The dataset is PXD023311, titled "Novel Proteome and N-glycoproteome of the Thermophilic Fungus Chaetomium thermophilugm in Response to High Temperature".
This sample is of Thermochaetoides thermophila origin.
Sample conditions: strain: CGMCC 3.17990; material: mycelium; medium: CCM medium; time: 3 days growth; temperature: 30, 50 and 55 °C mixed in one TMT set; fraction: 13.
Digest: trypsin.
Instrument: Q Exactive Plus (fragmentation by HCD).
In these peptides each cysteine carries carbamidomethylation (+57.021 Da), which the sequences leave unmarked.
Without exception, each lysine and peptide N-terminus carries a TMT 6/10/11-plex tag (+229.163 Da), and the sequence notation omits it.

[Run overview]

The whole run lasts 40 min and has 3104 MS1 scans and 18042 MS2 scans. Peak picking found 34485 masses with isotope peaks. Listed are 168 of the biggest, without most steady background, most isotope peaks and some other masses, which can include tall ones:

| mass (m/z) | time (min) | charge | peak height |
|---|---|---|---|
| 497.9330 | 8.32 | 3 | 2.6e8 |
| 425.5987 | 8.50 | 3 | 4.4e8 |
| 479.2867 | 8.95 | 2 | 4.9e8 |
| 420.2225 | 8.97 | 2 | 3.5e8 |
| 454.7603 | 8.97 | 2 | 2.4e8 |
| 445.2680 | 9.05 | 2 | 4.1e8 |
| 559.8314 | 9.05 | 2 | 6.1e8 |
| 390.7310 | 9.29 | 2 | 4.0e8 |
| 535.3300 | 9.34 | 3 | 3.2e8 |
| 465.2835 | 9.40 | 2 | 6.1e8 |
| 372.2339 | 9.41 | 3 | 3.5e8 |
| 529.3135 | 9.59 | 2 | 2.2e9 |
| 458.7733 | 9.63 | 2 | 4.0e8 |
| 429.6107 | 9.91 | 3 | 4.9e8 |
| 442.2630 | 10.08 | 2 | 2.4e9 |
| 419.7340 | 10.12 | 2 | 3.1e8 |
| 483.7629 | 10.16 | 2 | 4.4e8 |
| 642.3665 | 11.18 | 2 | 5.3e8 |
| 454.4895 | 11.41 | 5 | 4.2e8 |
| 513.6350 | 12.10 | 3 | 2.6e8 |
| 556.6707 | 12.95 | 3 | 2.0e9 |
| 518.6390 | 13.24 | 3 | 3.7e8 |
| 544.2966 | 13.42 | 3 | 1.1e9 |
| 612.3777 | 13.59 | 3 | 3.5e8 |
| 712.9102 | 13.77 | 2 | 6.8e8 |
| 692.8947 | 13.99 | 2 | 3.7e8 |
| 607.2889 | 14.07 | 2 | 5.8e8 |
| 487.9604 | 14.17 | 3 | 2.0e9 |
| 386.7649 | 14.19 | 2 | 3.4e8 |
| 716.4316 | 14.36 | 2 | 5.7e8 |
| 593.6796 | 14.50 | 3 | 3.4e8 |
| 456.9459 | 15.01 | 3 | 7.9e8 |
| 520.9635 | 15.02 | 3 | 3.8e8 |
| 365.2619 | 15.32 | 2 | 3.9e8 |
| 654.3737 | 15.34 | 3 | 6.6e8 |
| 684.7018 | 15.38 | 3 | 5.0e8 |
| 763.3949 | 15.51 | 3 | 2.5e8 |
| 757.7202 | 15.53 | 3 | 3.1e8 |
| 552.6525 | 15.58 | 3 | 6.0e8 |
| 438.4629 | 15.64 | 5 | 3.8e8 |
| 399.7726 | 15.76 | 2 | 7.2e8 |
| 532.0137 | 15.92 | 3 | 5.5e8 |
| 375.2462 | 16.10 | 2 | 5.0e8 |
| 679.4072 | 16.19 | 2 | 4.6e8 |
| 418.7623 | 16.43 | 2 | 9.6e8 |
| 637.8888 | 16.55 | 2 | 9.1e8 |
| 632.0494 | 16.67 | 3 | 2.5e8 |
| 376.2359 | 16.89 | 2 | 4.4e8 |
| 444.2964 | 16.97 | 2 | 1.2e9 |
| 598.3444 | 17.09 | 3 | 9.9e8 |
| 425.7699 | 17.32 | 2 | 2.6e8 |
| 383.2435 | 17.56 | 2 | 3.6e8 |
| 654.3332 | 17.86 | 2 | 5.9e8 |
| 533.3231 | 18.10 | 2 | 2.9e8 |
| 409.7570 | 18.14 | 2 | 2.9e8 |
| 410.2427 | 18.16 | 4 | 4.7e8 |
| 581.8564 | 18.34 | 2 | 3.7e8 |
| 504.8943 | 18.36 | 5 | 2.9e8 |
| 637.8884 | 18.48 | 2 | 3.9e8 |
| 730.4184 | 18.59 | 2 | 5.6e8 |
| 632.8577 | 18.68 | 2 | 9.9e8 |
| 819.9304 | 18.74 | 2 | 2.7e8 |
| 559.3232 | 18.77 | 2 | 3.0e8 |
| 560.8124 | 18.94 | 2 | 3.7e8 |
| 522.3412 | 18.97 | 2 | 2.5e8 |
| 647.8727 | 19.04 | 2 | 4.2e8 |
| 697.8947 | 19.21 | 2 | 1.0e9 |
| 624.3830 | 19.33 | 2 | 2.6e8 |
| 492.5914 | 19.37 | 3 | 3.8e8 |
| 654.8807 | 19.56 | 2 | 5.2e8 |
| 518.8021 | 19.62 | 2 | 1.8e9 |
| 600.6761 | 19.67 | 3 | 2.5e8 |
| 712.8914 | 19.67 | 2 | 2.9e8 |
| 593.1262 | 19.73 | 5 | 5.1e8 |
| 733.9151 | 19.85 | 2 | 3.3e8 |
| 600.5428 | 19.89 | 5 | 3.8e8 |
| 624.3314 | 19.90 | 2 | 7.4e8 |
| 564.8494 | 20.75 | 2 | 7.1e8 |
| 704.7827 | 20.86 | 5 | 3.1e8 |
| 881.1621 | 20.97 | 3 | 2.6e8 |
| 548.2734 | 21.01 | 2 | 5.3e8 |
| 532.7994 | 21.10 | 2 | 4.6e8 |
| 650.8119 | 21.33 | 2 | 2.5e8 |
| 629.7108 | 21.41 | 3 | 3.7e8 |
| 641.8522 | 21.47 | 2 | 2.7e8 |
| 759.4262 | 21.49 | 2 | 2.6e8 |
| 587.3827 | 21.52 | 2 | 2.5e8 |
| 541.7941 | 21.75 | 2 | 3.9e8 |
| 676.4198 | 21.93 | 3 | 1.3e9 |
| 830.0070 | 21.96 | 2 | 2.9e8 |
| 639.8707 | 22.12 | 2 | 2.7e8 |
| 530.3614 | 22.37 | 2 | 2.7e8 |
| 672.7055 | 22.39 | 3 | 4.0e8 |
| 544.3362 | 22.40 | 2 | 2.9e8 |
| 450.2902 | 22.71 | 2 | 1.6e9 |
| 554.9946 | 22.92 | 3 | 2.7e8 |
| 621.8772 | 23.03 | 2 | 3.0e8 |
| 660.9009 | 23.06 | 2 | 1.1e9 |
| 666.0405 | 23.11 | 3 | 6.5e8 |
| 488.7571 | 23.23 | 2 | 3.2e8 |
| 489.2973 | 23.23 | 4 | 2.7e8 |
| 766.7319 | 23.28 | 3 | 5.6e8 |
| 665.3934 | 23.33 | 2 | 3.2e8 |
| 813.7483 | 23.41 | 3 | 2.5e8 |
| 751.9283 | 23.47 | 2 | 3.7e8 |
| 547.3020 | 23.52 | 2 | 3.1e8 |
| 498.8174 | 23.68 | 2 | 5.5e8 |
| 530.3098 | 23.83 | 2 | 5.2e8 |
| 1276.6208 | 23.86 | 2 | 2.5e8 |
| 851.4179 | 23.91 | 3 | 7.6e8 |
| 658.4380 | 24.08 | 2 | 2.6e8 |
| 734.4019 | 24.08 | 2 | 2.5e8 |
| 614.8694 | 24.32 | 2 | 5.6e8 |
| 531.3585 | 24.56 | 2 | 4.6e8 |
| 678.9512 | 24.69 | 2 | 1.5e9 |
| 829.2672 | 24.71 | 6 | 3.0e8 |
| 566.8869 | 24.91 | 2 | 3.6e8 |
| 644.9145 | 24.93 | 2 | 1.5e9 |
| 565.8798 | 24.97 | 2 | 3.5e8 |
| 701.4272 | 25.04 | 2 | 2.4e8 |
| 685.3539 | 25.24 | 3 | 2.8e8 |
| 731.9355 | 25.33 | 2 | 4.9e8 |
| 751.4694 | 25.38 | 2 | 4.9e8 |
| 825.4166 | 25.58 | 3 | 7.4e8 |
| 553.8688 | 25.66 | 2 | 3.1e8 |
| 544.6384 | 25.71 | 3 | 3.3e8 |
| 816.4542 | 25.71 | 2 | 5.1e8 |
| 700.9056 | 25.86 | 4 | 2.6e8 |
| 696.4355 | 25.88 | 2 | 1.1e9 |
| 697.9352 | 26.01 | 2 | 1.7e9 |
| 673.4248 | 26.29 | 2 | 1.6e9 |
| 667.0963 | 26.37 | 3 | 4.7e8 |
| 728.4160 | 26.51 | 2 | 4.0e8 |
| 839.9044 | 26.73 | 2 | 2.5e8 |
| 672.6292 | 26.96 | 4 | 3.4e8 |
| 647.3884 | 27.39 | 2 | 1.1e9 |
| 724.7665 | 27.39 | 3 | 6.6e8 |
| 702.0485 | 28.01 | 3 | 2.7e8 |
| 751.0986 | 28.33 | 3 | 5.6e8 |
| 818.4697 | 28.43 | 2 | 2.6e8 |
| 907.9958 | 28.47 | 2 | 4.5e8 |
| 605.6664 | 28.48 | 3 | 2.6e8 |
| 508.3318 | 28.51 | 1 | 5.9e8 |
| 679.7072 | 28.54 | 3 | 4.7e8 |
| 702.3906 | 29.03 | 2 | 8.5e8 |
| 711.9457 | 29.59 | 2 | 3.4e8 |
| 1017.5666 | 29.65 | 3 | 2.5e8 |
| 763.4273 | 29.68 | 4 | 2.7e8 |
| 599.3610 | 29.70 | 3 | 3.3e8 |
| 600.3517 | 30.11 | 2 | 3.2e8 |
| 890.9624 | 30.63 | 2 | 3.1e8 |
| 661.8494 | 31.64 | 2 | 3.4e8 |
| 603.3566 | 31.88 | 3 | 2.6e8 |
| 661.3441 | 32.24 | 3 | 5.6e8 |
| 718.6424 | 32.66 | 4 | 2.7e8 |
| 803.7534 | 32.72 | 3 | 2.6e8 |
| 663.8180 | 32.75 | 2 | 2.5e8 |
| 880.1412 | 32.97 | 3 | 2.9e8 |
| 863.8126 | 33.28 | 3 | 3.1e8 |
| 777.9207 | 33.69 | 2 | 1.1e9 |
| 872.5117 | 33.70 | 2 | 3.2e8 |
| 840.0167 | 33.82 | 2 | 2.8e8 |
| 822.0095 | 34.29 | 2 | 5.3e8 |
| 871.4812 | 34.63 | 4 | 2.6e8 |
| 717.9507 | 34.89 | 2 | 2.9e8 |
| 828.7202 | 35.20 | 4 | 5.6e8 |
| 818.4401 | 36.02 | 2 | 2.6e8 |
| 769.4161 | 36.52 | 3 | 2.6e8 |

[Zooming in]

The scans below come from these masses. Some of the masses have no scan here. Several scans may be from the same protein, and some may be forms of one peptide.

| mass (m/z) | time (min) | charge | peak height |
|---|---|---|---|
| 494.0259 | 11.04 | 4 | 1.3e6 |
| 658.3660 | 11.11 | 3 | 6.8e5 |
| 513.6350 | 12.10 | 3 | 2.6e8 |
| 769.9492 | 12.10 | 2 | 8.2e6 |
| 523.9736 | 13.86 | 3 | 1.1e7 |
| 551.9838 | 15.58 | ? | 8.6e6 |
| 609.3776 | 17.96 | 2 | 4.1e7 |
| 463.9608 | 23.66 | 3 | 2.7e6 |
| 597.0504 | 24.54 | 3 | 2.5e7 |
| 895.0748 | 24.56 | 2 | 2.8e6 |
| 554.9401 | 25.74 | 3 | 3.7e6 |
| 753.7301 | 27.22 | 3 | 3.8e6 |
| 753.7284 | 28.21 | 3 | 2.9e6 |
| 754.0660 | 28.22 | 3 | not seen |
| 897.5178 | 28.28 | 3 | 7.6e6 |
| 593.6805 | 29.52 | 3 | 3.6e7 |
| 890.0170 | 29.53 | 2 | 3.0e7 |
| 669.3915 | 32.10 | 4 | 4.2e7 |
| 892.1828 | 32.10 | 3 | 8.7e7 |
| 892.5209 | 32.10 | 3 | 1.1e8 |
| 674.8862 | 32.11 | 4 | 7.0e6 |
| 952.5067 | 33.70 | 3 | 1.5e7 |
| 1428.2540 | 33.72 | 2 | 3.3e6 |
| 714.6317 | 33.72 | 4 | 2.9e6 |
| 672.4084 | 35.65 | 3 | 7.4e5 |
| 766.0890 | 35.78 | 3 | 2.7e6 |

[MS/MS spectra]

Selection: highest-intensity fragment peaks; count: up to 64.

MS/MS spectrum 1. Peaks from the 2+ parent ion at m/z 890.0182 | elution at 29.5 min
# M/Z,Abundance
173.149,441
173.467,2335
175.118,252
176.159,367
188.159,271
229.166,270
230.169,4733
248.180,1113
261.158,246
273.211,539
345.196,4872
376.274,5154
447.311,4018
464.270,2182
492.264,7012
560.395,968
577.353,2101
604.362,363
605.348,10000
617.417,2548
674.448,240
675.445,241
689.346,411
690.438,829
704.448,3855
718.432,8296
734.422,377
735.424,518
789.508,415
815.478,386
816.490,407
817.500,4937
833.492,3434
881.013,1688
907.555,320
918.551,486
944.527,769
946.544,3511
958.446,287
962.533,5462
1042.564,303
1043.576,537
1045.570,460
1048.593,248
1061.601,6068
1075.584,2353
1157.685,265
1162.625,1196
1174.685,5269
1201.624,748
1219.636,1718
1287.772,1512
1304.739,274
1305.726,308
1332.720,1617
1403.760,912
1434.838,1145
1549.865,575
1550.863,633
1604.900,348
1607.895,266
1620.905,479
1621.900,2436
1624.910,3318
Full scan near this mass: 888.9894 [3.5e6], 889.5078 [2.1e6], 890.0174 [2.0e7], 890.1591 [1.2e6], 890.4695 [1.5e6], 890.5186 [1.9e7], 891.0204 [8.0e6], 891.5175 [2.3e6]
What it could be:
1. DFIIVEESGIAK | near certain
From: Alanine--tRNA ligase (ALA1, G0SF58, Chaetomium thermophilum)
Assignments:
- cleaved tag, 230.169
- FI internal, 261.158
- b1, 345.196
- y1, 376.274
- y2, 447.311
- a2, 464.270
- b2, 492.264
- y3, 560.395
- a3, 577.353
- b3, 605.348
- y4, 617.417
- a4, 690.438
- y5, 704.448
- b4, 718.432
- a5, 789.508
- y6-H2O, 815.478
- b5, 817.500
- y6, 833.492
- parent-H2O++, 881.013
- a6, 918.551
- y7-H2O, 944.527
- b6, 946.544
- y7, 962.533
- y8, 1061.601
- b7, 1075.584
- b8, 1162.625
- y9, 1174.685
- b9-H2O, 1201.624
- b9, 1219.636
- y10, 1287.772
- b10, 1332.720
- b11, 1403.760
- y11, 1434.838

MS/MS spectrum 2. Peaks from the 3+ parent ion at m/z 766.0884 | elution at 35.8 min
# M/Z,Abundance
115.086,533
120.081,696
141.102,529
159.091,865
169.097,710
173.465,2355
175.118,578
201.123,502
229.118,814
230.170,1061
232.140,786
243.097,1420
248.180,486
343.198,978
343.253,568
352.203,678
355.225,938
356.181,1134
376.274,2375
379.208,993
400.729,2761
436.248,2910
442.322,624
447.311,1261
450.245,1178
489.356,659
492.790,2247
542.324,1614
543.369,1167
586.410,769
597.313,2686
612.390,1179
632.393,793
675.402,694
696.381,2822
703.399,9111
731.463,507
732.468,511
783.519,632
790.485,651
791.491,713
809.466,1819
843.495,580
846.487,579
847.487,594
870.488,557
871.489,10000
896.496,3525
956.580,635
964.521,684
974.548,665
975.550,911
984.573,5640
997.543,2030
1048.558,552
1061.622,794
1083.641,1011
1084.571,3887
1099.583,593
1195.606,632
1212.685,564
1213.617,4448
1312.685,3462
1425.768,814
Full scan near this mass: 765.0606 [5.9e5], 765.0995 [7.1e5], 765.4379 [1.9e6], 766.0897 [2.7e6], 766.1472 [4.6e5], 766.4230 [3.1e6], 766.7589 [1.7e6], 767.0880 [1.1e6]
What it could be:
1. IVTCPAIVESTSLVFAFGR | near certain
From: ER membrane protein complex subunit 1 (CTHT_0014680, G0S1S9, Chaetomium thermophilum)
Assignments:
- imm. F, 120.081
- PA-CO internal, 141.102
- PA internal, 169.097
- y1, 175.118
- VT internal, 201.123
- VE internal, 229.118
- cleaved tag, 230.170
- y2, 232.140
- b1, 343.253
- y3, 379.208
- b2, 442.322
- y4, 450.245
- b3, 543.369
- y5, 597.313
- a4, 675.402
- y6, 696.381
- b4, 703.399
- y7, 809.466
- a6, 843.495
- b6, 871.489
- y8, 896.496
- a7, 956.580
- b7, 984.573
- y9, 997.543
- b8, 1083.641
- y10, 1084.571
- y11-H2O, 1195.606
- b9, 1212.685
- y11, 1213.617
- y12, 1312.685
- y13, 1425.768

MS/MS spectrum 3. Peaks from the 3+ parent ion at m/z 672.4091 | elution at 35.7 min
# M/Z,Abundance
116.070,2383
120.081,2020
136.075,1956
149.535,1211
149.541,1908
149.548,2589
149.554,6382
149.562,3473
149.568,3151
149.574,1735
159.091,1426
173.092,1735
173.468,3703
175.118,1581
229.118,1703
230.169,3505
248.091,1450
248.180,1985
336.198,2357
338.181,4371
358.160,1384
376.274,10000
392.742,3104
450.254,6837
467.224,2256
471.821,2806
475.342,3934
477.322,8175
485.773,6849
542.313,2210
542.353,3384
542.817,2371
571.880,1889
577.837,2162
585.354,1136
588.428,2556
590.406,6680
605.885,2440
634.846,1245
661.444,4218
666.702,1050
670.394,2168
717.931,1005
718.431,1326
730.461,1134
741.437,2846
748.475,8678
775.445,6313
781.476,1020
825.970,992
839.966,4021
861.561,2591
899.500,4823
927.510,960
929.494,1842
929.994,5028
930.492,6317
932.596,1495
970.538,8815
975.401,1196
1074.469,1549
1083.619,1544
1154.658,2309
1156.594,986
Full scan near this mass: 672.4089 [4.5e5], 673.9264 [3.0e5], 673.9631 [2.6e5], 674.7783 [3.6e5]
What it could be:
1. AAAVELDALAISALTK | near certain
From: Alanine--tRNA ligase (ALA1, G0SF58, Chaetomium thermophilum)
Assignments:
- cleaved tag, 230.169
- ELD internal, 358.160
- y1, 376.274
- y2, 477.322
- b4, 542.353
- y3, 590.406
- y4, 661.444
- y5-H2O, 730.461
- y5, 748.475
- y6, 861.561
- b7, 899.500
- y7, 932.596
- b8, 970.538
- b9, 1083.619
- b10, 1154.658

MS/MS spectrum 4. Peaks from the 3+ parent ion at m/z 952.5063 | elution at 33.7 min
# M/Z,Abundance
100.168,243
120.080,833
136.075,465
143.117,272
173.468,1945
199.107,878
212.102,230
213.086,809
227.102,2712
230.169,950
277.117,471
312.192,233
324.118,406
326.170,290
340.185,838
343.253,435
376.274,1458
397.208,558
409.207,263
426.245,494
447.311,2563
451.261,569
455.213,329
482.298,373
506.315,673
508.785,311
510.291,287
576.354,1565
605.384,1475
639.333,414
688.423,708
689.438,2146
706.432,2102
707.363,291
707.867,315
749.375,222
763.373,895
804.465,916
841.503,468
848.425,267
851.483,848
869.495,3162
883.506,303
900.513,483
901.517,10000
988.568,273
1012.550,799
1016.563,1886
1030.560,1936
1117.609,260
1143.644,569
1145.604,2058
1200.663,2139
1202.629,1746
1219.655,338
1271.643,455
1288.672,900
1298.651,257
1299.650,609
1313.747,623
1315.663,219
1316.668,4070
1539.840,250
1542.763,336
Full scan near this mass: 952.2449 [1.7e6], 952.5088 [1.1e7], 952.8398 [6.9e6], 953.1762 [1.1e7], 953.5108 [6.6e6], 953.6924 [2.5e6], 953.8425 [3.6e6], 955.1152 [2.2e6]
What it could be:
1. LYVTYFEGNPELGLEPDLEAK | near certain
From: Alanine--tRNA ligase (ALA1, G0SF58, Chaetomium thermophilum)
Assignments:
- imm. F, 120.080
- imm. Y, 136.075
- PE-CO internal, 199.107
- NP internal, 212.102
- PD internal, 213.086
- PE internal, 227.102
- cleaved tag, 230.169
- FE internal, 277.117
- PDL internal, 326.170
- PEL internal, 340.185
- b1, 343.253
- y1, 376.274
- PELG internal, 397.208
- y2, 447.311
- y6++, 451.261
- LEPD internal, 455.213
- b2, 506.315
- PELGL internal, 510.291
- y3, 576.354
- b3, 605.384
- PELGLE internal, 639.333
- b4-H2O, 688.423
- y4, 689.438
- b4, 706.432
- y5, 804.465
- a5, 841.503
- b5-H2O, 851.483
- b5, 869.495
- y6-H2O, 883.506
- y6, 901.517
- a6, 988.568
- y7-H2O, 1012.550
- b6, 1016.563
- y7, 1030.560
- a7, 1117.609
- y8, 1143.644
- b7, 1145.604
- y9, 1200.663
- b8, 1202.629
- a9, 1288.672
- b9-H2O, 1298.651
- b9-NH3, 1299.650
- y10, 1313.747
- b9, 1316.668
- y12, 1539.840
- b11, 1542.763

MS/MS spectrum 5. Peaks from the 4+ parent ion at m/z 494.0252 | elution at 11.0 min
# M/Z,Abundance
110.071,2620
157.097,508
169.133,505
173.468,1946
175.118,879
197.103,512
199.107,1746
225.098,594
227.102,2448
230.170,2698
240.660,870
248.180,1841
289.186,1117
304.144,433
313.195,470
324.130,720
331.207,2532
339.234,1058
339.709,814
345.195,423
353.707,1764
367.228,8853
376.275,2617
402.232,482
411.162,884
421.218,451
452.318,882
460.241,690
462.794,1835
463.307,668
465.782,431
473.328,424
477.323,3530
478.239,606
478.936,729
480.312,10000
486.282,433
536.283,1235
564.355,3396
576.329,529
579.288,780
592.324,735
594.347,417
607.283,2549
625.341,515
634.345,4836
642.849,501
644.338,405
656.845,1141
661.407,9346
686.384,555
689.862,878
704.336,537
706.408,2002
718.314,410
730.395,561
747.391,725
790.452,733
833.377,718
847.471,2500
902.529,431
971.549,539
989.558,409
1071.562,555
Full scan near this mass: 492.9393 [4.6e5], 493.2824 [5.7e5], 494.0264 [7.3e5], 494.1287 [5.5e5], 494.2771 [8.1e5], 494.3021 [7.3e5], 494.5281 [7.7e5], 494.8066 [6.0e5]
What it could be:
1. HLPEPVSHGEPSTK | near certain
From: Uncharacterized protein (CTHT_0016300, G0S281, Chaetomium thermophilum)
Assignments:
- imm. H, 110.071
- SH-CO internal, 197.103
- PE-CO internal, 199.107
- SH internal, 225.098
- PE internal, 227.102
- cleaved tag, 230.170
- b2++, 240.660
- b3++, 289.186
- HGE internal, 324.130
- y4++, 331.207
- a1, 339.234
- b4++, 353.707
- b1, 367.228
- y1, 376.275
- b5++, 402.232
- SHGE internal, 411.162
- PVSH internal, 421.218
- a2, 452.318
- y2, 477.323
- PVSHG internal, 478.239
- b2, 480.312
- b7-H2O++, 486.282
- y8++, 536.283
- y3, 564.355
- b9++, 592.324
- PVSHGE internal, 607.283
- y10-H2O++, 625.341
- y10++, 634.345
- b10++, 656.845
- y4, 661.407
- y11-H2O++, 689.862
- b4, 706.408
- y12++, 747.391
- y5, 790.452
- y6, 847.471
- b6, 902.529
- b7-H2O, 971.549
- b7, 989.558
- y8, 1071.562

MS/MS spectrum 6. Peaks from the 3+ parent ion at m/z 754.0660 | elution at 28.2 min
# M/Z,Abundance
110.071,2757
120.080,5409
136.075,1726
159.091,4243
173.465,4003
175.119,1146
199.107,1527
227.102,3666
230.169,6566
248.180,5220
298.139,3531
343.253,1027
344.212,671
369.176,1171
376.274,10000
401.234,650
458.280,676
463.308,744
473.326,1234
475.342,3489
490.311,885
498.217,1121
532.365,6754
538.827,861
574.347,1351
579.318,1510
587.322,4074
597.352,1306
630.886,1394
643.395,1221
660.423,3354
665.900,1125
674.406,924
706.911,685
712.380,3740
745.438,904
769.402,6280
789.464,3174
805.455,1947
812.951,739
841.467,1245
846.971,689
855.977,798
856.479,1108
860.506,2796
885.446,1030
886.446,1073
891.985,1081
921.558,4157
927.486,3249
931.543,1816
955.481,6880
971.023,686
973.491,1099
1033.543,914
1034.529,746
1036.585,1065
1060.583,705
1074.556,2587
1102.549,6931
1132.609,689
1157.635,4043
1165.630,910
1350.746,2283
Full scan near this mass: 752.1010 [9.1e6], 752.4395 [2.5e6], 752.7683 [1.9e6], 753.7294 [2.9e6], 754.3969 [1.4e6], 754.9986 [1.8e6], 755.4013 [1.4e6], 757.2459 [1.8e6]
What it could be:
1. NGPVN[+0.9840]GWFPEAAEQGVK as its M+1 isotope | very likely
From: Long-chain-alcohol oxidase (CTHT_0018560, G0S2U9, Chaetomium thermophilum)
Assignments:
- imm. F, 120.080
- imm. W, 159.091
- PE-CO internal, 199.107
- PE internal, 227.102
- cleaved tag, 230.169
- PEA internal, 298.139
- b1, 344.212
- GPVN[+0.9840] internal, 369.176
- y1, 376.274
- b2, 401.234
- y2, 475.342
- PEAAE internal, 498.217
- y3, 532.365
- y9++, 579.318
- b4, 597.352
- y4-NH3, 643.395
- y4, 660.423
- b5, 712.380
- b6, 769.402
- y5, 789.464
- y6, 860.506
- a7, 927.486
- y7, 931.543
- b7, 955.481
- y8, 1060.583
- a8, 1074.556
- b8, 1102.549
- y9, 1157.635

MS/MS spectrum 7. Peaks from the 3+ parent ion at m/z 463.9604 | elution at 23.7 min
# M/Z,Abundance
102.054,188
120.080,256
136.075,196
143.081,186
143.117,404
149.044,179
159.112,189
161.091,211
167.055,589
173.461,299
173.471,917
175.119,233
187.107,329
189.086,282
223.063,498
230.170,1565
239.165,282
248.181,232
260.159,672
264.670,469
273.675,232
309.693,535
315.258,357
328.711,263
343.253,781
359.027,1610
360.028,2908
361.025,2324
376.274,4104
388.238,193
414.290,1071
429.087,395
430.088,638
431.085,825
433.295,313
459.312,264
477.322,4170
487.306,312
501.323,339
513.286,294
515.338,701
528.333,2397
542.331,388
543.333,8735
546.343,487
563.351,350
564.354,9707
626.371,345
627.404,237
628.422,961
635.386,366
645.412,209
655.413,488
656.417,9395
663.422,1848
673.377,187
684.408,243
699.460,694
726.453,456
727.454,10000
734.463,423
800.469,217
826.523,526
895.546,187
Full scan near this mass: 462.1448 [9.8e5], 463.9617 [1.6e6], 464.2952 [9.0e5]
What it could be:
1. LAELAVSTK | near certain
From: Uncharacterized protein (CTHT_0016300, G0S281, Chaetomium thermophilum)
Assignments:
- imm. E, 102.054
- VS-CO internal, 159.112
- ST-CO internal, 161.091
- VS internal, 187.107
- ST internal, 189.086
- cleaved tag, 230.170
- y2++, 239.165
- y3-H2O++, 273.675
- a1, 315.258
- b1, 343.253
- y1, 376.274
- b2, 414.290
- y2-H2O, 459.312
- y2, 477.322
- a3, 515.338
- b3, 543.333
- y3-H2O, 546.343
- y3, 564.354
- a4, 628.422
- y4-H2O, 645.412
- b4, 656.417
- y4, 663.422
- a5, 699.460
- b5, 727.454
- y5, 734.463
- b6, 826.523
- b7-H2O, 895.546

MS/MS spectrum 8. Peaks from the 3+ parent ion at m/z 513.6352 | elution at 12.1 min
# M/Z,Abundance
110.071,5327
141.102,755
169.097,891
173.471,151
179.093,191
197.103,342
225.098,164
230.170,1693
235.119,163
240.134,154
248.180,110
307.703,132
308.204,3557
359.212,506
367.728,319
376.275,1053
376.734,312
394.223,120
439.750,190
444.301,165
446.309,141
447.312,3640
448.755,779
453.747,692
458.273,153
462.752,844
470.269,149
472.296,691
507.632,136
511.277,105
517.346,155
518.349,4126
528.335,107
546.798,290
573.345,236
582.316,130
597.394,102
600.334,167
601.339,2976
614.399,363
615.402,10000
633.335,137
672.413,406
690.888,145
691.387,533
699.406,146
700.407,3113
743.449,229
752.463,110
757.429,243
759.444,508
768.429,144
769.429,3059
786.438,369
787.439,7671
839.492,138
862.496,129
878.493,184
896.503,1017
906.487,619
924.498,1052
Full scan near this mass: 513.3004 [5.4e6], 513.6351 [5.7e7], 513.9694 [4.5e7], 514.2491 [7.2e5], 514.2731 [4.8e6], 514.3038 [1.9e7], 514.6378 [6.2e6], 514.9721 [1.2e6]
What it could be:
1. EIEVSHPAAK | near certain
From: T-complex protein 1 subunit gamma (CTHT_0002430, G0RZC0, Chaetomium thermophilum)
Assignments:
- imm. H, 110.071
- PA-CO internal, 141.102
- PA internal, 169.097
- SH-CO internal, 197.103
- SH internal, 225.098
- cleaved tag, 230.170
- HP internal, 235.119
- PAA internal, 240.134
- y4++, 308.204
- b1, 359.212
- y1, 376.275
- y5++, 376.734
- a2, 444.301
- y2, 447.312
- b6-H2O++, 453.747
- b6++, 462.752
- b2, 472.296
- parent-H2O+++, 507.632
- b7++, 511.277
- y3, 518.349
- b8++, 546.798
- a3, 573.345
- b9++, 582.316
- y4-H2O, 597.394
- b3, 601.339
- y4, 615.402
- a4, 672.413
- b4, 700.407
- y5, 752.463
- a5, 759.444
- b5-H2O, 769.429
- b5, 787.439
- y6, 839.492
- a6, 896.503
- b6-H2O, 906.487
- b6, 924.498

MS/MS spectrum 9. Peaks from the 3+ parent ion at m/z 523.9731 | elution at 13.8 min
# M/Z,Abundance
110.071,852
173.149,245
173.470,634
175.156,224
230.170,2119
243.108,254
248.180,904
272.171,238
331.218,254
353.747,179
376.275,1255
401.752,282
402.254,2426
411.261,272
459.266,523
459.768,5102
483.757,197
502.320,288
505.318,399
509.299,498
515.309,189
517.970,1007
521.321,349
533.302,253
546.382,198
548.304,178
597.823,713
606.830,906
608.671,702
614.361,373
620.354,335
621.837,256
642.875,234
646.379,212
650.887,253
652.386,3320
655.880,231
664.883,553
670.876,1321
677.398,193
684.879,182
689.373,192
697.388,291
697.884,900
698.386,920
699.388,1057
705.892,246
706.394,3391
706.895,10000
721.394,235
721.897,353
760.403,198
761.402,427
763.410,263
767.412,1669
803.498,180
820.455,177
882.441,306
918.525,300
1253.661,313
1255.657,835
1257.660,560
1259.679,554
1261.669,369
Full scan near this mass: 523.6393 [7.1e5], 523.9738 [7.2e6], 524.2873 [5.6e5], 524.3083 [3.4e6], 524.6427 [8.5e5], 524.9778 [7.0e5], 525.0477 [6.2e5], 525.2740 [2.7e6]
What it could be:
1. TKDDFEK | near certain
From: Long-chain-alcohol oxidase (CTHT_0018560, G0S2U9, Chaetomium thermophilum)
Assignments:
- cleaved tag, 230.170
- b1, 331.218
- y1, 376.275
- b3++, 402.254
- b4++, 459.768
- y2, 505.318
- parent-H2O+++, 517.970
- b5++, 533.302
- b6++, 597.823
- y6++, 620.354
- y3, 652.386
- y4, 767.412
- b3, 803.498
- y5, 882.441
- b4, 918.525

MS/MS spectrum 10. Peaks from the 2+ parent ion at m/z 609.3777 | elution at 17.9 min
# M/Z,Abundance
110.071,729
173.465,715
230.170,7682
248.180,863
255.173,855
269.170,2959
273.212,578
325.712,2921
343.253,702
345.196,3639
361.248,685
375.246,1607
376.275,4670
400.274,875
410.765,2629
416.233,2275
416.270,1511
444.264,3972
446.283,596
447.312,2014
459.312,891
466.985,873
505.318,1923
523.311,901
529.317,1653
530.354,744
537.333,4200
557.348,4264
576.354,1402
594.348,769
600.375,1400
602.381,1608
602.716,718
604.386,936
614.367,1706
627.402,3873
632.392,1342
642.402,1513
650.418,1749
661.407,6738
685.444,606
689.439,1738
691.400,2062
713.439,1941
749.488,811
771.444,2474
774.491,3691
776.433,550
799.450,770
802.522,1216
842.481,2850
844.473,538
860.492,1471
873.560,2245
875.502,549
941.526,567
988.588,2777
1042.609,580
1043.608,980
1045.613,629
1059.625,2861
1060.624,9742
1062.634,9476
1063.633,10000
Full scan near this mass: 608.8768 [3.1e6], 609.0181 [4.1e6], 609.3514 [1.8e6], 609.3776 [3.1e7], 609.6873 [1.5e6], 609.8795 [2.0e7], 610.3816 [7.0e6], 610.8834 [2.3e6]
What it could be:
1. DVIGVEK | very likely
From: ER membrane protein complex subunit 1 (CTHT_0014680, G0S1S9, Chaetomium thermophilum)
Assignments:
- cleaved tag, 230.170
- b1, 345.196
- y1, 376.275
- a2, 416.270
- b2, 444.264
- y2, 505.318
- b3, 557.348
- parent-H2O++, 600.375
- y3, 604.386
- b4, 614.367
- y4, 661.407
- a5, 685.444
- b5, 713.439
- y5, 774.491
- b6, 842.481
- y6, 873.560
Probable second peptide in the scan: GLHLVAAAGDPAM[+15.9949]K, charge 3, m/z 609.02; its peaks: b2 400.274, y2 523.311, b3 537.333, y3 594.348, b4 650.418, y4 691.400, b5 749.488

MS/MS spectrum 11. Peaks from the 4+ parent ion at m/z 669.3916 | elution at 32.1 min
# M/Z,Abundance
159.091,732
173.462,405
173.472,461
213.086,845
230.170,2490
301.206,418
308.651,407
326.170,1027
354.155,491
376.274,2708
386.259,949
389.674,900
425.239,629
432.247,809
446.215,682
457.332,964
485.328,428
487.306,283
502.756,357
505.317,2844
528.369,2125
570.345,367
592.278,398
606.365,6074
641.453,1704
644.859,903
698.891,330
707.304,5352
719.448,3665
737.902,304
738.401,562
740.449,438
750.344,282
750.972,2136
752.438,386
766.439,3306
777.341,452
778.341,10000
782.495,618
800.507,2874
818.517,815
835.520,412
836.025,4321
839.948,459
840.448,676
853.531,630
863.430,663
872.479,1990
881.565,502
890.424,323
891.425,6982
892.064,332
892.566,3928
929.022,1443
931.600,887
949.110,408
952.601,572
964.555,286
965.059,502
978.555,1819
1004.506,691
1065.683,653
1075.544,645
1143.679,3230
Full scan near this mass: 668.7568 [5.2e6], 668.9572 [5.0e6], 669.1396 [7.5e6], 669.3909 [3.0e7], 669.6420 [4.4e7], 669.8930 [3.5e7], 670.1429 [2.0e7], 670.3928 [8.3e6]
What it could be:
1. AMCDAILAVKPDLVITEK | near certain
From: T-complex protein 1 subunit gamma (CTHT_0002430, G0RZC0, Chaetomium thermophilum)
Assignments:
- PD internal, 213.086
- cleaved tag, 230.170
- b1, 301.206
- PDL internal, 326.170
- y1, 376.274
- PDLV internal, 425.239
- b2, 432.247
- VK internal, 457.332
- y2-H2O, 487.306
- y2, 505.317
- AVK internal, 528.369
- KPD internal, 570.345
- b3, 592.278
- y3, 606.365
- LAVK internal, 641.453
- b4, 707.304
- y4, 719.448
- a5, 750.344
- y9++, 750.972
- b10++, 766.439
- b5, 778.341
- y10++, 800.507
- y5, 818.517
- y11++, 836.025
- a6, 863.430
- b12++, 872.479
- b6, 891.425
- y12++, 892.566
- b13++, 929.022
- y6, 931.600
- y13++, 949.110
- b14++, 978.555
- b7, 1004.506
- b8, 1075.544
- y8, 1143.679

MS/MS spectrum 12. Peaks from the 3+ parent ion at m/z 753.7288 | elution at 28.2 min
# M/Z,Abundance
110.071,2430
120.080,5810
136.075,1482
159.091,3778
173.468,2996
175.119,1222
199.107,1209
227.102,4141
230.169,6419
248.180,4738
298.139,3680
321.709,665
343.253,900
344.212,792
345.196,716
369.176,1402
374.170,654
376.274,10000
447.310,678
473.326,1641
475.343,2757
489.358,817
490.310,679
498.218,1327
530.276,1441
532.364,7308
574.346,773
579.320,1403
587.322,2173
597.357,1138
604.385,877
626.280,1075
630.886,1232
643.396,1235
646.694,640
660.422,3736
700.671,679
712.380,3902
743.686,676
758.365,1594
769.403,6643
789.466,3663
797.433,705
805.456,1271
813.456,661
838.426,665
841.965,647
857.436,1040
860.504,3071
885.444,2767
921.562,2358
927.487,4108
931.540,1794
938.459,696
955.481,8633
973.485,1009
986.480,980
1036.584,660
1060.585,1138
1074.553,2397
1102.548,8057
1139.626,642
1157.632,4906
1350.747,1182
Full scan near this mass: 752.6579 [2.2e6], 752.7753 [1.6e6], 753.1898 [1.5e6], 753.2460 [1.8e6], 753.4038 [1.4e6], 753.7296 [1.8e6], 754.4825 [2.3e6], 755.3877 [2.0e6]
What it could be:
1. NGPVN[+0.9840]GWFPEAAEQGVK | very likely
From: Long-chain-alcohol oxidase (CTHT_0018560, G0S2U9, Chaetomium thermophilum)
Assignments:
- imm. F, 120.080
- imm. W, 159.091
- PE-CO internal, 199.107
- PE internal, 227.102
- cleaved tag, 230.169
- PEA internal, 298.139
- b1, 344.212
- GPVN[+0.9840] internal, 369.176
- FPE internal, 374.170
- y1, 376.274
- y2, 475.343
- PEAAE internal, 498.218
- y3, 532.364
- y9++, 579.320
- b4, 597.357
- PEAAEQ internal, 626.280
- y4-NH3, 643.396
- y4, 660.422
- b5, 712.380
- b6, 769.403
- y5, 789.466
- y6, 860.504
- a7, 927.487
- y7, 931.540
- b7-NH3, 938.459
- b7, 955.481
- y8, 1060.585
- a8, 1074.553
- b8, 1102.548
- y9-H2O, 1139.626
- y9, 1157.632

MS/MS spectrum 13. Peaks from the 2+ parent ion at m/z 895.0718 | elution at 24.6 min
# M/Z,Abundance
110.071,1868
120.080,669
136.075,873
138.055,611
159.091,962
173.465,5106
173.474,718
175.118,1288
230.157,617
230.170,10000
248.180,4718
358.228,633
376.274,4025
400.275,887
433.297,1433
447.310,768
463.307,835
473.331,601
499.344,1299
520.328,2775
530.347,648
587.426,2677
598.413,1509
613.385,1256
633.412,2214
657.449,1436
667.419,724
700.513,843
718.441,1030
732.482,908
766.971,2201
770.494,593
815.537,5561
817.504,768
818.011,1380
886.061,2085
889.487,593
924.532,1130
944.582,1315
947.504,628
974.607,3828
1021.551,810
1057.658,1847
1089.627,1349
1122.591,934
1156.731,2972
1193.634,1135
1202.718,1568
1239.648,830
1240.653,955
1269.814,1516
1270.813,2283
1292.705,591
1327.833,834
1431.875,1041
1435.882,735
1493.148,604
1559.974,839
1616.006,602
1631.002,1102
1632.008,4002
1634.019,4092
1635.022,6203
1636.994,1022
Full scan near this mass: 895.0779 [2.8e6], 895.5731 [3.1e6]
What it could be:
1. KLDELVLGSK | near certain
From: ER membrane protein complex subunit 1 (CTHT_0014680, G0S1S9, Chaetomium thermophilum)
Assignments:
- cleaved tag, 230.170
- y5-NH3++, 358.228
- y1, 376.274
- y2, 463.307
- y3, 520.328
- b1, 587.426
- y4, 633.412
- b2, 700.513
- y5, 732.482
- b3, 815.537
- parent-H2O++, 886.061
- b4, 944.582
- y7, 974.607
- b5, 1057.658
- y8, 1089.627
- b6, 1156.731
- y9, 1202.718
- b7, 1269.814
- b7 M+1, 1270.813
Probable second peptide in the scan: GIVVATGMATEVGK, charge 2, m/z 896.02; its peaks: b2 400.275, y2 433.297, b3 499.344, b4 598.413, b6 770.494, y8 1021.551, y10 1193.634, y11 1292.705

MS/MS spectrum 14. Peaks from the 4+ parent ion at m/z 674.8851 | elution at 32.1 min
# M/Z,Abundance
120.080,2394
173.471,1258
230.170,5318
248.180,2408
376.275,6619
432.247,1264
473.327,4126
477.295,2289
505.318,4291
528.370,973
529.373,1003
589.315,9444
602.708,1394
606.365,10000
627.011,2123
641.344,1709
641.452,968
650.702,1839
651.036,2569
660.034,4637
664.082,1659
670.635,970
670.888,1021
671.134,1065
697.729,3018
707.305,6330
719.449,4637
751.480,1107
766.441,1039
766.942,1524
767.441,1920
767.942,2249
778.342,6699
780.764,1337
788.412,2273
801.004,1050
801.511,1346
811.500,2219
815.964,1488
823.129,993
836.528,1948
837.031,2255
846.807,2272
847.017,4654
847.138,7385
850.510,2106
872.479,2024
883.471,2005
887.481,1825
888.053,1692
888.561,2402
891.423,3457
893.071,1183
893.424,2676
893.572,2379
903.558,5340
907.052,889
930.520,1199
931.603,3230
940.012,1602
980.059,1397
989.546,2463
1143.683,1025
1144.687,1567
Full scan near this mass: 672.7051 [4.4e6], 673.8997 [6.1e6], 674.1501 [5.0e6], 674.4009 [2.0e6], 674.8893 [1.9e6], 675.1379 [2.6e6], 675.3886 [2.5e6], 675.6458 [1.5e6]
Compared with scan 11, this peptide measures about 21.97 Da heavier. The peaks in common include that scan's b5, b6, b10++, y1, y2, y3, y4 and y6. Moved by the same mass, divided by the ion's charge: scan 11's b12++ to 883.471, b13++ to 940.012, b14++ to 989.546, y10++ to 811.500, y11++ to 847.017.
What it could be:
1. AMCDAILAVKPDLVITEK with a sodium ion in place of a proton (+21.982 Da); the site is not settled | very likely
From: T-complex protein 1 subunit gamma (CTHT_0002430, G0RZC0, Chaetomium thermophilum)
Assignments:
- cleaved tag, 230.170
- y1, 376.275
- b2, 432.247
- y2, 505.318
- AVK internal, 528.370
- y12+++, 602.708
- y3, 606.365
- LAVK internal, 641.452
- y14+++, 664.082
- parent-NH3++++, 670.635
- parent-NH3++++ M+1, 670.888
- parent-NH3++++ M+2, 671.134
- b4, 707.305
- y4, 719.449
- b10++, 766.441
- b10++ M+1, 766.942
- b10++ M+2, 767.441
- b10++ M+3, 767.942
- b5, 778.342
- y10++, 811.500
- y11++, 847.017
- b12++, 883.471
- b6, 891.423
- y12++, 903.558
- y6, 931.603
- b13++, 940.012
- b14++, 989.546

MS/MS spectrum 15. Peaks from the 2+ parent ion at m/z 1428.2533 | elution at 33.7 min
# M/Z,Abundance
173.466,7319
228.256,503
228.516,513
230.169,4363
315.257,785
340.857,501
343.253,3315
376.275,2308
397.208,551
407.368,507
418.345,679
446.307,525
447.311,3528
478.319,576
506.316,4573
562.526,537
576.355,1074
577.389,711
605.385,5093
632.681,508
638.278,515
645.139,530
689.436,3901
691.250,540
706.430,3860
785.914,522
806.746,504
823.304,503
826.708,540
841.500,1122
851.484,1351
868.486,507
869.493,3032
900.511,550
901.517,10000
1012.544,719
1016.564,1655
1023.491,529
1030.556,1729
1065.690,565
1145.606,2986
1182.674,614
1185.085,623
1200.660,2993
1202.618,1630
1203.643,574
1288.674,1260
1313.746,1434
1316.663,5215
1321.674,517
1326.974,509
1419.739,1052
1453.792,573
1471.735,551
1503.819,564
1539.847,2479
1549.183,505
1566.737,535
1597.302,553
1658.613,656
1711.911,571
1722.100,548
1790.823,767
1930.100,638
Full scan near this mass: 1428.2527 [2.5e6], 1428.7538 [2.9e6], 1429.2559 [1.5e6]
The same neutral mass as scan 4, at another charge and at about the same time. Recurring here: that scan's y2, y3, y4, y6, y7, y9, y10 and y12.
What it could be:
1. LYVTYFEGNPELGLEPDLEAK | near certain
From: Alanine--tRNA ligase (ALA1, G0SF58, Chaetomium thermophilum)
Assignments:
- cleaved tag, 230.169
- a1, 315.257
- b1, 343.253
- y1, 376.275
- PELG internal, 397.208
- y2, 447.311
- a2, 478.319
- b2, 506.316
- y3, 576.355
- a3, 577.389
- b3, 605.385
- y4, 689.436
- b4, 706.430
- a5, 841.500
- b5-H2O, 851.484
- b5, 869.493
- y6, 901.517
- y7-H2O, 1012.544
- b6, 1016.564
- y7, 1030.556
- b7, 1145.606
- y9, 1200.660
- b8, 1202.618
- a9, 1288.674
- y10, 1313.746
- b9, 1316.663
- parent-NH3++, 1419.739
- y12, 1539.847

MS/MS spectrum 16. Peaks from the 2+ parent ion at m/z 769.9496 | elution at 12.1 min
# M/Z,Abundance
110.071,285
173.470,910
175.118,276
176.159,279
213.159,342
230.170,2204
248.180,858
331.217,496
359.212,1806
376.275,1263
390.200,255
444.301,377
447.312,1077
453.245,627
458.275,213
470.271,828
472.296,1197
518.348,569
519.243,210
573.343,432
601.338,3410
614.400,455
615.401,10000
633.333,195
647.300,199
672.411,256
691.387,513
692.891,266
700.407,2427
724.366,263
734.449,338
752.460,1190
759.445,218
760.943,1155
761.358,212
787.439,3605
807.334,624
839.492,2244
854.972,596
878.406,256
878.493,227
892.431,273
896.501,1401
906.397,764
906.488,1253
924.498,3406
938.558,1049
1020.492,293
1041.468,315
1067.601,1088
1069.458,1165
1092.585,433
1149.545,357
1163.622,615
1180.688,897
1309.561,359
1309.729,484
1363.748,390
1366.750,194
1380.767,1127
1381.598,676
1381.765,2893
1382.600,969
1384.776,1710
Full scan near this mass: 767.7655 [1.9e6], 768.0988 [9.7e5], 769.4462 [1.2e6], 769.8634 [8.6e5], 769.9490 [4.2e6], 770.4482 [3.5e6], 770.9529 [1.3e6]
The same neutral mass as scan 8, in a different charge state and at about the same time. Recurring here: scan 8's b5, b6, y1, y2, y3, y4, y5 and y6.
What it could be:
1. EIEVSHPAAK | near certain
From: T-complex protein 1 subunit gamma (CTHT_0002430, G0RZC0, Chaetomium thermophilum)
Assignments:
- imm. H, 110.071
- cleaved tag, 230.170
- a1, 331.217
- b1, 359.212
- y1, 376.275
- a2, 444.301
- y2, 447.312
- b2, 472.296
- y3, 518.348
- a3, 573.343
- b3, 601.338
- y4, 615.401
- a4, 672.411
- b4, 700.407
- y5, 752.460
- a5, 759.445
- parent-H2O++, 760.943
- b5, 787.439
- y6, 839.492
- a6, 896.501
- b6-H2O, 906.488
- b6, 924.498
- y7, 938.558
- y8, 1067.601
- b8, 1092.585
- b9, 1163.622
- y9, 1180.688
Probable second peptide in the scan: CEQCVYPPTR, charge 2, m/z 769.87; its peaks: y1 175.118, y4 470.271, b2 519.243, y5 633.333, b3 647.300, b4 807.334, y7 892.431, b5 906.397, y8 1020.492, b6 1069.458

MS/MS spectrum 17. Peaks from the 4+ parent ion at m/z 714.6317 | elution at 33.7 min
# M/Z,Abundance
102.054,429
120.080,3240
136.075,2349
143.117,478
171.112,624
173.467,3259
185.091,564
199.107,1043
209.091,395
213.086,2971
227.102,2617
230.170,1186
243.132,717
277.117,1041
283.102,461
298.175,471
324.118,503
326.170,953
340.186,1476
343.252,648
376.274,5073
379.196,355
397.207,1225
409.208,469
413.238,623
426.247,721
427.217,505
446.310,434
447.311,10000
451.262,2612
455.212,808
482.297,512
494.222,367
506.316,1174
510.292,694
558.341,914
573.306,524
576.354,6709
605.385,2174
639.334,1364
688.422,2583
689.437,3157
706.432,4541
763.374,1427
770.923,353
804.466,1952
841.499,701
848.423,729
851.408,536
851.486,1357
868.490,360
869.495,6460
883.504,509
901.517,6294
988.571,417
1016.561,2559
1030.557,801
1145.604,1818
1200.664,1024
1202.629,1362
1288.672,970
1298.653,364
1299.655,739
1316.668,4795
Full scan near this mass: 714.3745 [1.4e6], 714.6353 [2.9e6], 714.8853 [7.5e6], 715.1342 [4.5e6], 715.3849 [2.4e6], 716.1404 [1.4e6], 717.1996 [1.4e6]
Same neutral mass as scan 4, at another charge and at about the same time. Shared peaks include that scan's y2, y3, y4, y5, y6, y6++, y7 and y9.
What it could be:
1. LYVTYFEGNPELGLEPDLEAK | near certain
From: Alanine--tRNA ligase (ALA1, G0SF58, Chaetomium thermophilum)
Assignments:
- imm. E, 102.054
- imm. F, 120.080
- imm. Y, 136.075
- LG-CO internal, 143.117
- LG internal, 171.112
- PD-CO internal, 185.091
- PE-CO internal, 199.107
- PE-H2O internal, 209.091
- PD internal, 213.086
- PE internal, 227.102
- cleaved tag, 230.170
- EL internal, 243.132
- FE internal, 277.117
- PDL internal, 326.170
- PEL internal, 340.186
- b1, 343.252
- y1, 376.274
- PELG internal, 397.207
- ELGL internal, 413.238
- y2, 447.311
- y6++, 451.262
- LEPD internal, 455.212
- b2, 506.316
- PELGL internal, 510.292
- y3-H2O, 558.341
- y3, 576.354
- b3, 605.385
- PELGLE internal, 639.334
- b4-H2O, 688.422
- y4, 689.437
- b4, 706.432
- y5, 804.466
- a5, 841.499
- b5-H2O, 851.486
- b5, 869.495
- y6-H2O, 883.504
- y6, 901.517
- a6, 988.571
- b6, 1016.561
- y7, 1030.557
- b7, 1145.604
- y9, 1200.664
- b8, 1202.629
- a9, 1288.672
- b9-H2O, 1298.653
- b9, 1316.668

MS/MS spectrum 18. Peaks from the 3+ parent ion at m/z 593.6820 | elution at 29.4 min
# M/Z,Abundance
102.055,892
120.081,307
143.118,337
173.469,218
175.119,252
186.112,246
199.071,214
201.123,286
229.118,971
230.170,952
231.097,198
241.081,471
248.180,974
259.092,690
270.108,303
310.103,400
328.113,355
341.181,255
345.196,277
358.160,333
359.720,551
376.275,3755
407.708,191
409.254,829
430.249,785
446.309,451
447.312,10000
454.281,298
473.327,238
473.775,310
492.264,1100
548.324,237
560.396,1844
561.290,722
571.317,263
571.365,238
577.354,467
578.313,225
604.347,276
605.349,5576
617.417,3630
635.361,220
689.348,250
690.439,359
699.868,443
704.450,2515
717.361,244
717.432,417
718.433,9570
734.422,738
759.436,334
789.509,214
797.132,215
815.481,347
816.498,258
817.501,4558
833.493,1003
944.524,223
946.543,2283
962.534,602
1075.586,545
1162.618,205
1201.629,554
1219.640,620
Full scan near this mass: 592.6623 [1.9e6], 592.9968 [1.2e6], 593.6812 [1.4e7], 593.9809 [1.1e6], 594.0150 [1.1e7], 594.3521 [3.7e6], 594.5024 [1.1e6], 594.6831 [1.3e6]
Same neutral mass as scan 1, at another charge and at about the same time. Recurring here: scan 1's b9, y1, y2, y3, y4, y5, y6 and y7.
What it could be:
1. DFIIVEESGIAK | near certain
From: Alanine--tRNA ligase (ALA1, G0SF58, Chaetomium thermophilum)
Assignments:
- imm. E, 102.055
- imm. F, 120.081
- VE-CO internal, 201.123
- VE internal, 229.118
- cleaved tag, 230.170
- EE-CO internal, 231.097
- EE-H2O internal, 241.081
- EE internal, 259.092
- b1, 345.196
- VEE internal, 358.160
- y1, 376.275
- y2, 447.312
- b2, 492.264
- y3, 560.396
- a3, 577.354
- b3, 605.349
- y4, 617.417
- a4, 690.439
- y5, 704.450
- b4, 718.433
- a5, 789.509
- y6-H2O, 815.481
- b5, 817.501
- y6, 833.493
- y7-H2O, 944.524
- b6, 946.543
- y7, 962.534
- b7, 1075.586
- b8, 1162.618
- b9-H2O, 1201.629
- b9, 1219.640

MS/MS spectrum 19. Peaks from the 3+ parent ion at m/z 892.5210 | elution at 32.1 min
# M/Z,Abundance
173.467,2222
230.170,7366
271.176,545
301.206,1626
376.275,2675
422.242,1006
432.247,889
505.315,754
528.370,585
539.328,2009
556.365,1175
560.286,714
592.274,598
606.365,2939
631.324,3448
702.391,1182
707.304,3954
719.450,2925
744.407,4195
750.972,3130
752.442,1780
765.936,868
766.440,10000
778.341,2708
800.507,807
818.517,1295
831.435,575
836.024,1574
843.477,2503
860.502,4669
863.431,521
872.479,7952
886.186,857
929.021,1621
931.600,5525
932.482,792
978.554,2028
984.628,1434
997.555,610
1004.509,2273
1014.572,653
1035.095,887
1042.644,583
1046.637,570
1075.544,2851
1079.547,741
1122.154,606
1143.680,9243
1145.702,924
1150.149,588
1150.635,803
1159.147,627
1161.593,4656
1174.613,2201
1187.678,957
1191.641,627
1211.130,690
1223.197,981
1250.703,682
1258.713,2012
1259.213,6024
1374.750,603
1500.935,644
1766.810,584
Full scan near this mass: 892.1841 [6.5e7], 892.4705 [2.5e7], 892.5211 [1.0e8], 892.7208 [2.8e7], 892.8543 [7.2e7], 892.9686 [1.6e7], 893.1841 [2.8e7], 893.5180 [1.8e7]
What it could be:
1. AMCDAILAVKPDLVITEK as its M+1 isotope | near certain
From: T-complex protein 1 subunit gamma (CTHT_0002430, G0RZC0, Chaetomium thermophilum)
Assignments:
- cleaved tag, 230.170
- b1, 301.206
- y1, 376.275
- b2, 432.247
- y2, 505.315
- AVK internal, 528.370
- b3, 592.274
- y3, 606.365
- b4, 707.304
- y4, 719.450
- y9++, 750.972
- b10++, 766.440
- b5, 778.341
- y10++, 800.507
- y5, 818.517
- y11++, 836.024
- b12++, 872.479
- parent-H2O+++, 886.186
- b13++, 929.021
- y6, 931.600
- b14++, 978.554
- y14++, 984.628
- b7, 1004.509
- b15++, 1035.095
- b8, 1075.544
- y16++, 1122.154
- y8, 1143.680
- b17++, 1150.149
- b9, 1174.613
- y17++, 1187.678
- y9, 1500.935

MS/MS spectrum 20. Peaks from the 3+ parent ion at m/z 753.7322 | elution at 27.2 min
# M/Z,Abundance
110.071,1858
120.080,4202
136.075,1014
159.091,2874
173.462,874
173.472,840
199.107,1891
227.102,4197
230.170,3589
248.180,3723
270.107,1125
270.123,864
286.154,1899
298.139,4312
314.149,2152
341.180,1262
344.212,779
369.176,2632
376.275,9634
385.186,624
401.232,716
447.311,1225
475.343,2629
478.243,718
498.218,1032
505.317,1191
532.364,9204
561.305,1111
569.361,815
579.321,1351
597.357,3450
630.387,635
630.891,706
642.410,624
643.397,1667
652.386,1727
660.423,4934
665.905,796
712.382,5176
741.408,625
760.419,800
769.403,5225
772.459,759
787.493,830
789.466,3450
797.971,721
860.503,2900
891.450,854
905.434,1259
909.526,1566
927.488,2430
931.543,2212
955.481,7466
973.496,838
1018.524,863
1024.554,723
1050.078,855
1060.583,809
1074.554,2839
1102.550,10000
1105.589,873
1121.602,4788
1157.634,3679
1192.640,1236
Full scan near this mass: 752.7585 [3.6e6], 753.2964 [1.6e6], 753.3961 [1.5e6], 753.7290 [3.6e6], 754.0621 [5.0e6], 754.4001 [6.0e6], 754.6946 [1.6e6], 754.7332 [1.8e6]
The same precursor as scan 12. Recurring here: scan 12's y3, y4, y5, y6, y7, y8, y9 and y9++.
What it could be:
1. NGPVN[+0.9840]GWFPEAAEQGVK | near certain
From: Long-chain-alcohol oxidase (CTHT_0018560, G0S2U9, Chaetomium thermophilum)
Assignments:
- imm. F, 120.080
- imm. W, 159.091
- PE-CO internal, 199.107
- PE internal, 227.102
- cleaved tag, 230.170
- PEA internal, 298.139
- b1, 344.212
- GPVN[+0.9840] internal, 369.176
- y1, 376.275
- b2, 401.232
- y2, 475.343
- PEAAE internal, 498.218
- y3, 532.364
- a4, 569.361
- y9++, 579.321
- b4, 597.357
- y4-H2O, 642.410
- y4-NH3, 643.397
- y4, 660.423
- b5, 712.382
- a6, 741.408
- b6, 769.403
- y5, 789.466
- y6, 860.503
- a7, 927.488
- y7, 931.543
- b7, 955.481
- y8, 1060.583
- a8, 1074.554
- b8, 1102.550
- y9, 1157.634

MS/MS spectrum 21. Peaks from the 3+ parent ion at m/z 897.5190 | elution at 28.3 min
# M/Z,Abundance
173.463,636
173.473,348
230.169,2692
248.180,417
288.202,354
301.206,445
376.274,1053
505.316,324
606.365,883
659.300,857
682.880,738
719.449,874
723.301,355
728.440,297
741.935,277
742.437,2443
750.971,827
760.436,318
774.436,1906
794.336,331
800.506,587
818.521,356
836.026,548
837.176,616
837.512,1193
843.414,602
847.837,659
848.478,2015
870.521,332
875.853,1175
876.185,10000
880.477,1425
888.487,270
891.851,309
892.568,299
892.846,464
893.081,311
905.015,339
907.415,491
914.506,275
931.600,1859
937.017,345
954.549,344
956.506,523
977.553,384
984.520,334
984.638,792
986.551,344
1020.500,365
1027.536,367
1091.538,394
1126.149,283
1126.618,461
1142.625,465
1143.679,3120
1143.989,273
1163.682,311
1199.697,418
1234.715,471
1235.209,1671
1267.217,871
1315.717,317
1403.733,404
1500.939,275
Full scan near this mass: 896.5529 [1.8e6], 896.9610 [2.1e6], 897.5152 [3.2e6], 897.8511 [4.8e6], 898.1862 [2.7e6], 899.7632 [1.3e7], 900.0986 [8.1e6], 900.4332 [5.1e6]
Compared with scan 11, the neutral mass is about 16.00 Da heavier. Shared peaks include scan 11's y4, y5, y6, y8, y9++, y10++, y11++ and y12++. Moved by the same mass: that scan's b4 to 723.301, b5 to 794.336, b6 to 907.415, b7 to 1020.500, b8 to 1091.538.
What it could be:
1. AM[+15.9949]CDAILAVKPDLVITEK | near certain
From: T-complex protein 1 subunit gamma (CTHT_0002430, G0RZC0, Chaetomium thermophilum)
Assignments:
- cleaved tag, 230.169
- b1, 301.206
- y1, 376.274
- y2, 505.316
- y3, 606.365
- b4-CH4SO, 659.300
- y4, 719.449
- b4, 723.301
- y9++, 750.971
- b10++, 774.436
- b5, 794.336
- y10++, 800.506
- y5, 818.521
- y11++, 836.026
- parent-CH4SO+++, 876.185
- b12++, 880.477
- y12++, 892.568
- b6, 907.415
- y6, 931.600
- b13++, 937.017
- b7-CH4SO, 956.506
- b14-H2O++, 977.553
- b14++, 986.551
- b7, 1020.500
- b8-CH4SO, 1027.536
- b8, 1091.538
- b9-CH4SO, 1126.618
- y8, 1143.679
- y9, 1500.939

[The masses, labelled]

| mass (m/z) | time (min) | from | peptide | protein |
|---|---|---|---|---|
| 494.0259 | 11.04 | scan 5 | HLPEPVSHGEPSTK | Uncharacterized protein (G0S281) |
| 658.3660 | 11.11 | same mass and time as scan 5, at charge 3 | HLPEPVSHGEPSTK | Uncharacterized protein (G0S281) |
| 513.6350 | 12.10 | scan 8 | EIEVSHPAAK | T-complex protein 1 subunit gamma (G0RZC0) |
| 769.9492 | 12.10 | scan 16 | EIEVSHPAAK | T-complex protein 1 subunit gamma (G0RZC0) |
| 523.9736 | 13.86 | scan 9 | TKDDFEK | Long-chain-alcohol oxidase (G0S2U9) |
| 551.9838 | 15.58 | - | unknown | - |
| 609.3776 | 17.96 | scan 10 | DVIGVEK | ER membrane protein complex subunit 1 (G0S1S9) |
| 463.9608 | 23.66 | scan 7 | LAELAVSTK | Uncharacterized protein (G0S281) |
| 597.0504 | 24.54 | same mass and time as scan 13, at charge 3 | KLDELVLGSK | ER membrane protein complex subunit 1 (G0S1S9) |
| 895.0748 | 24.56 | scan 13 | KLDELVLGSK | ER membrane protein complex subunit 1 (G0S1S9) |
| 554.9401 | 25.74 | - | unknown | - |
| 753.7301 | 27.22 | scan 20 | NGPVN[+0.9840]GWFPEAAEQGVK | Long-chain-alcohol oxidase (G0S2U9) |
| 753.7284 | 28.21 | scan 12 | NGPVN[+0.9840]GWFPEAAEQGVK | Long-chain-alcohol oxidase (G0S2U9) |
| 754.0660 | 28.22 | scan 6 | NGPVN[+0.9840]GWFPEAAEQGVK as its M+1 isotope | Long-chain-alcohol oxidase (G0S2U9) |
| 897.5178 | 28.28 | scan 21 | AM[+15.9949]CDAILAVKPDLVITEK | T-complex protein 1 subunit gamma (G0RZC0) |
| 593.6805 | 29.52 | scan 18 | DFIIVEESGIAK | ALA1 |
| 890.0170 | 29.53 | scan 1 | DFIIVEESGIAK | ALA1 |
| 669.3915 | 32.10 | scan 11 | AMCDAILAVKPDLVITEK | T-complex protein 1 subunit gamma (G0RZC0) |
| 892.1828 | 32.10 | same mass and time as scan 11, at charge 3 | AMCDAILAVKPDLVITEK | T-complex protein 1 subunit gamma (G0RZC0) |
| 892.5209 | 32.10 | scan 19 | AMCDAILAVKPDLVITEK as its M+1 isotope | T-complex protein 1 subunit gamma (G0RZC0) |
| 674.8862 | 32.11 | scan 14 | AMCDAILAVKPDLVITEK + a sodium ion in place of a proton (+21.982 Da) (site open) | T-complex protein 1 subunit gamma (G0RZC0) |
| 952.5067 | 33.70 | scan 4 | LYVTYFEGNPELGLEPDLEAK | ALA1 |
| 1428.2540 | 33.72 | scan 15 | LYVTYFEGNPELGLEPDLEAK | ALA1 |
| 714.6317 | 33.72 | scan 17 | LYVTYFEGNPELGLEPDLEAK | ALA1 |
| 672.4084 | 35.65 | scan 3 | AAAVELDALAISALTK | ALA1 |
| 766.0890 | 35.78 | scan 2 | IVTCPAIVESTSLVFAFGR | ER membrane protein complex subunit 1 (G0S1S9) |

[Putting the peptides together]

- Scans 1, 3, 4, 15, 17 and 18: 3 peptides of Alanine--tRNA ligase (ALA1, G0SF58, Chaetomium thermophilum). These scans cover residues 280-300, 877-888 and 933-948 of its 1105 residues.
- Scans 2, 10 and 13: 3 peptides of ER membrane protein complex subunit 1 (CTHT_0014680, G0S1S9, Chaetomium thermophilum). These scans cover residues 790-799 and 1485-1510 of its 1567 residues.
- Scans 5 and 7: 2 peptides of Uncharacterized protein (CTHT_0016300, G0S281, Chaetomium thermophilum). These scans cover residues 93-106 and 547-555 of its 984 residues.
- Scans 6, 9, 12 and 20: 2 peptides of Long-chain-alcohol oxidase (CTHT_0018560, G0S2U9, Chaetomium thermophilum). These scans cover residues 412-428 and 645-651 of its 786 residues.
- Scans 8, 11, 14, 16, 19 and 21: 2 peptides of T-complex protein 1 subunit gamma (CTHT_0002430, G0RZC0, Chaetomium thermophilum). These scans cover residues 91-100 and 299-316 of its 562 residues.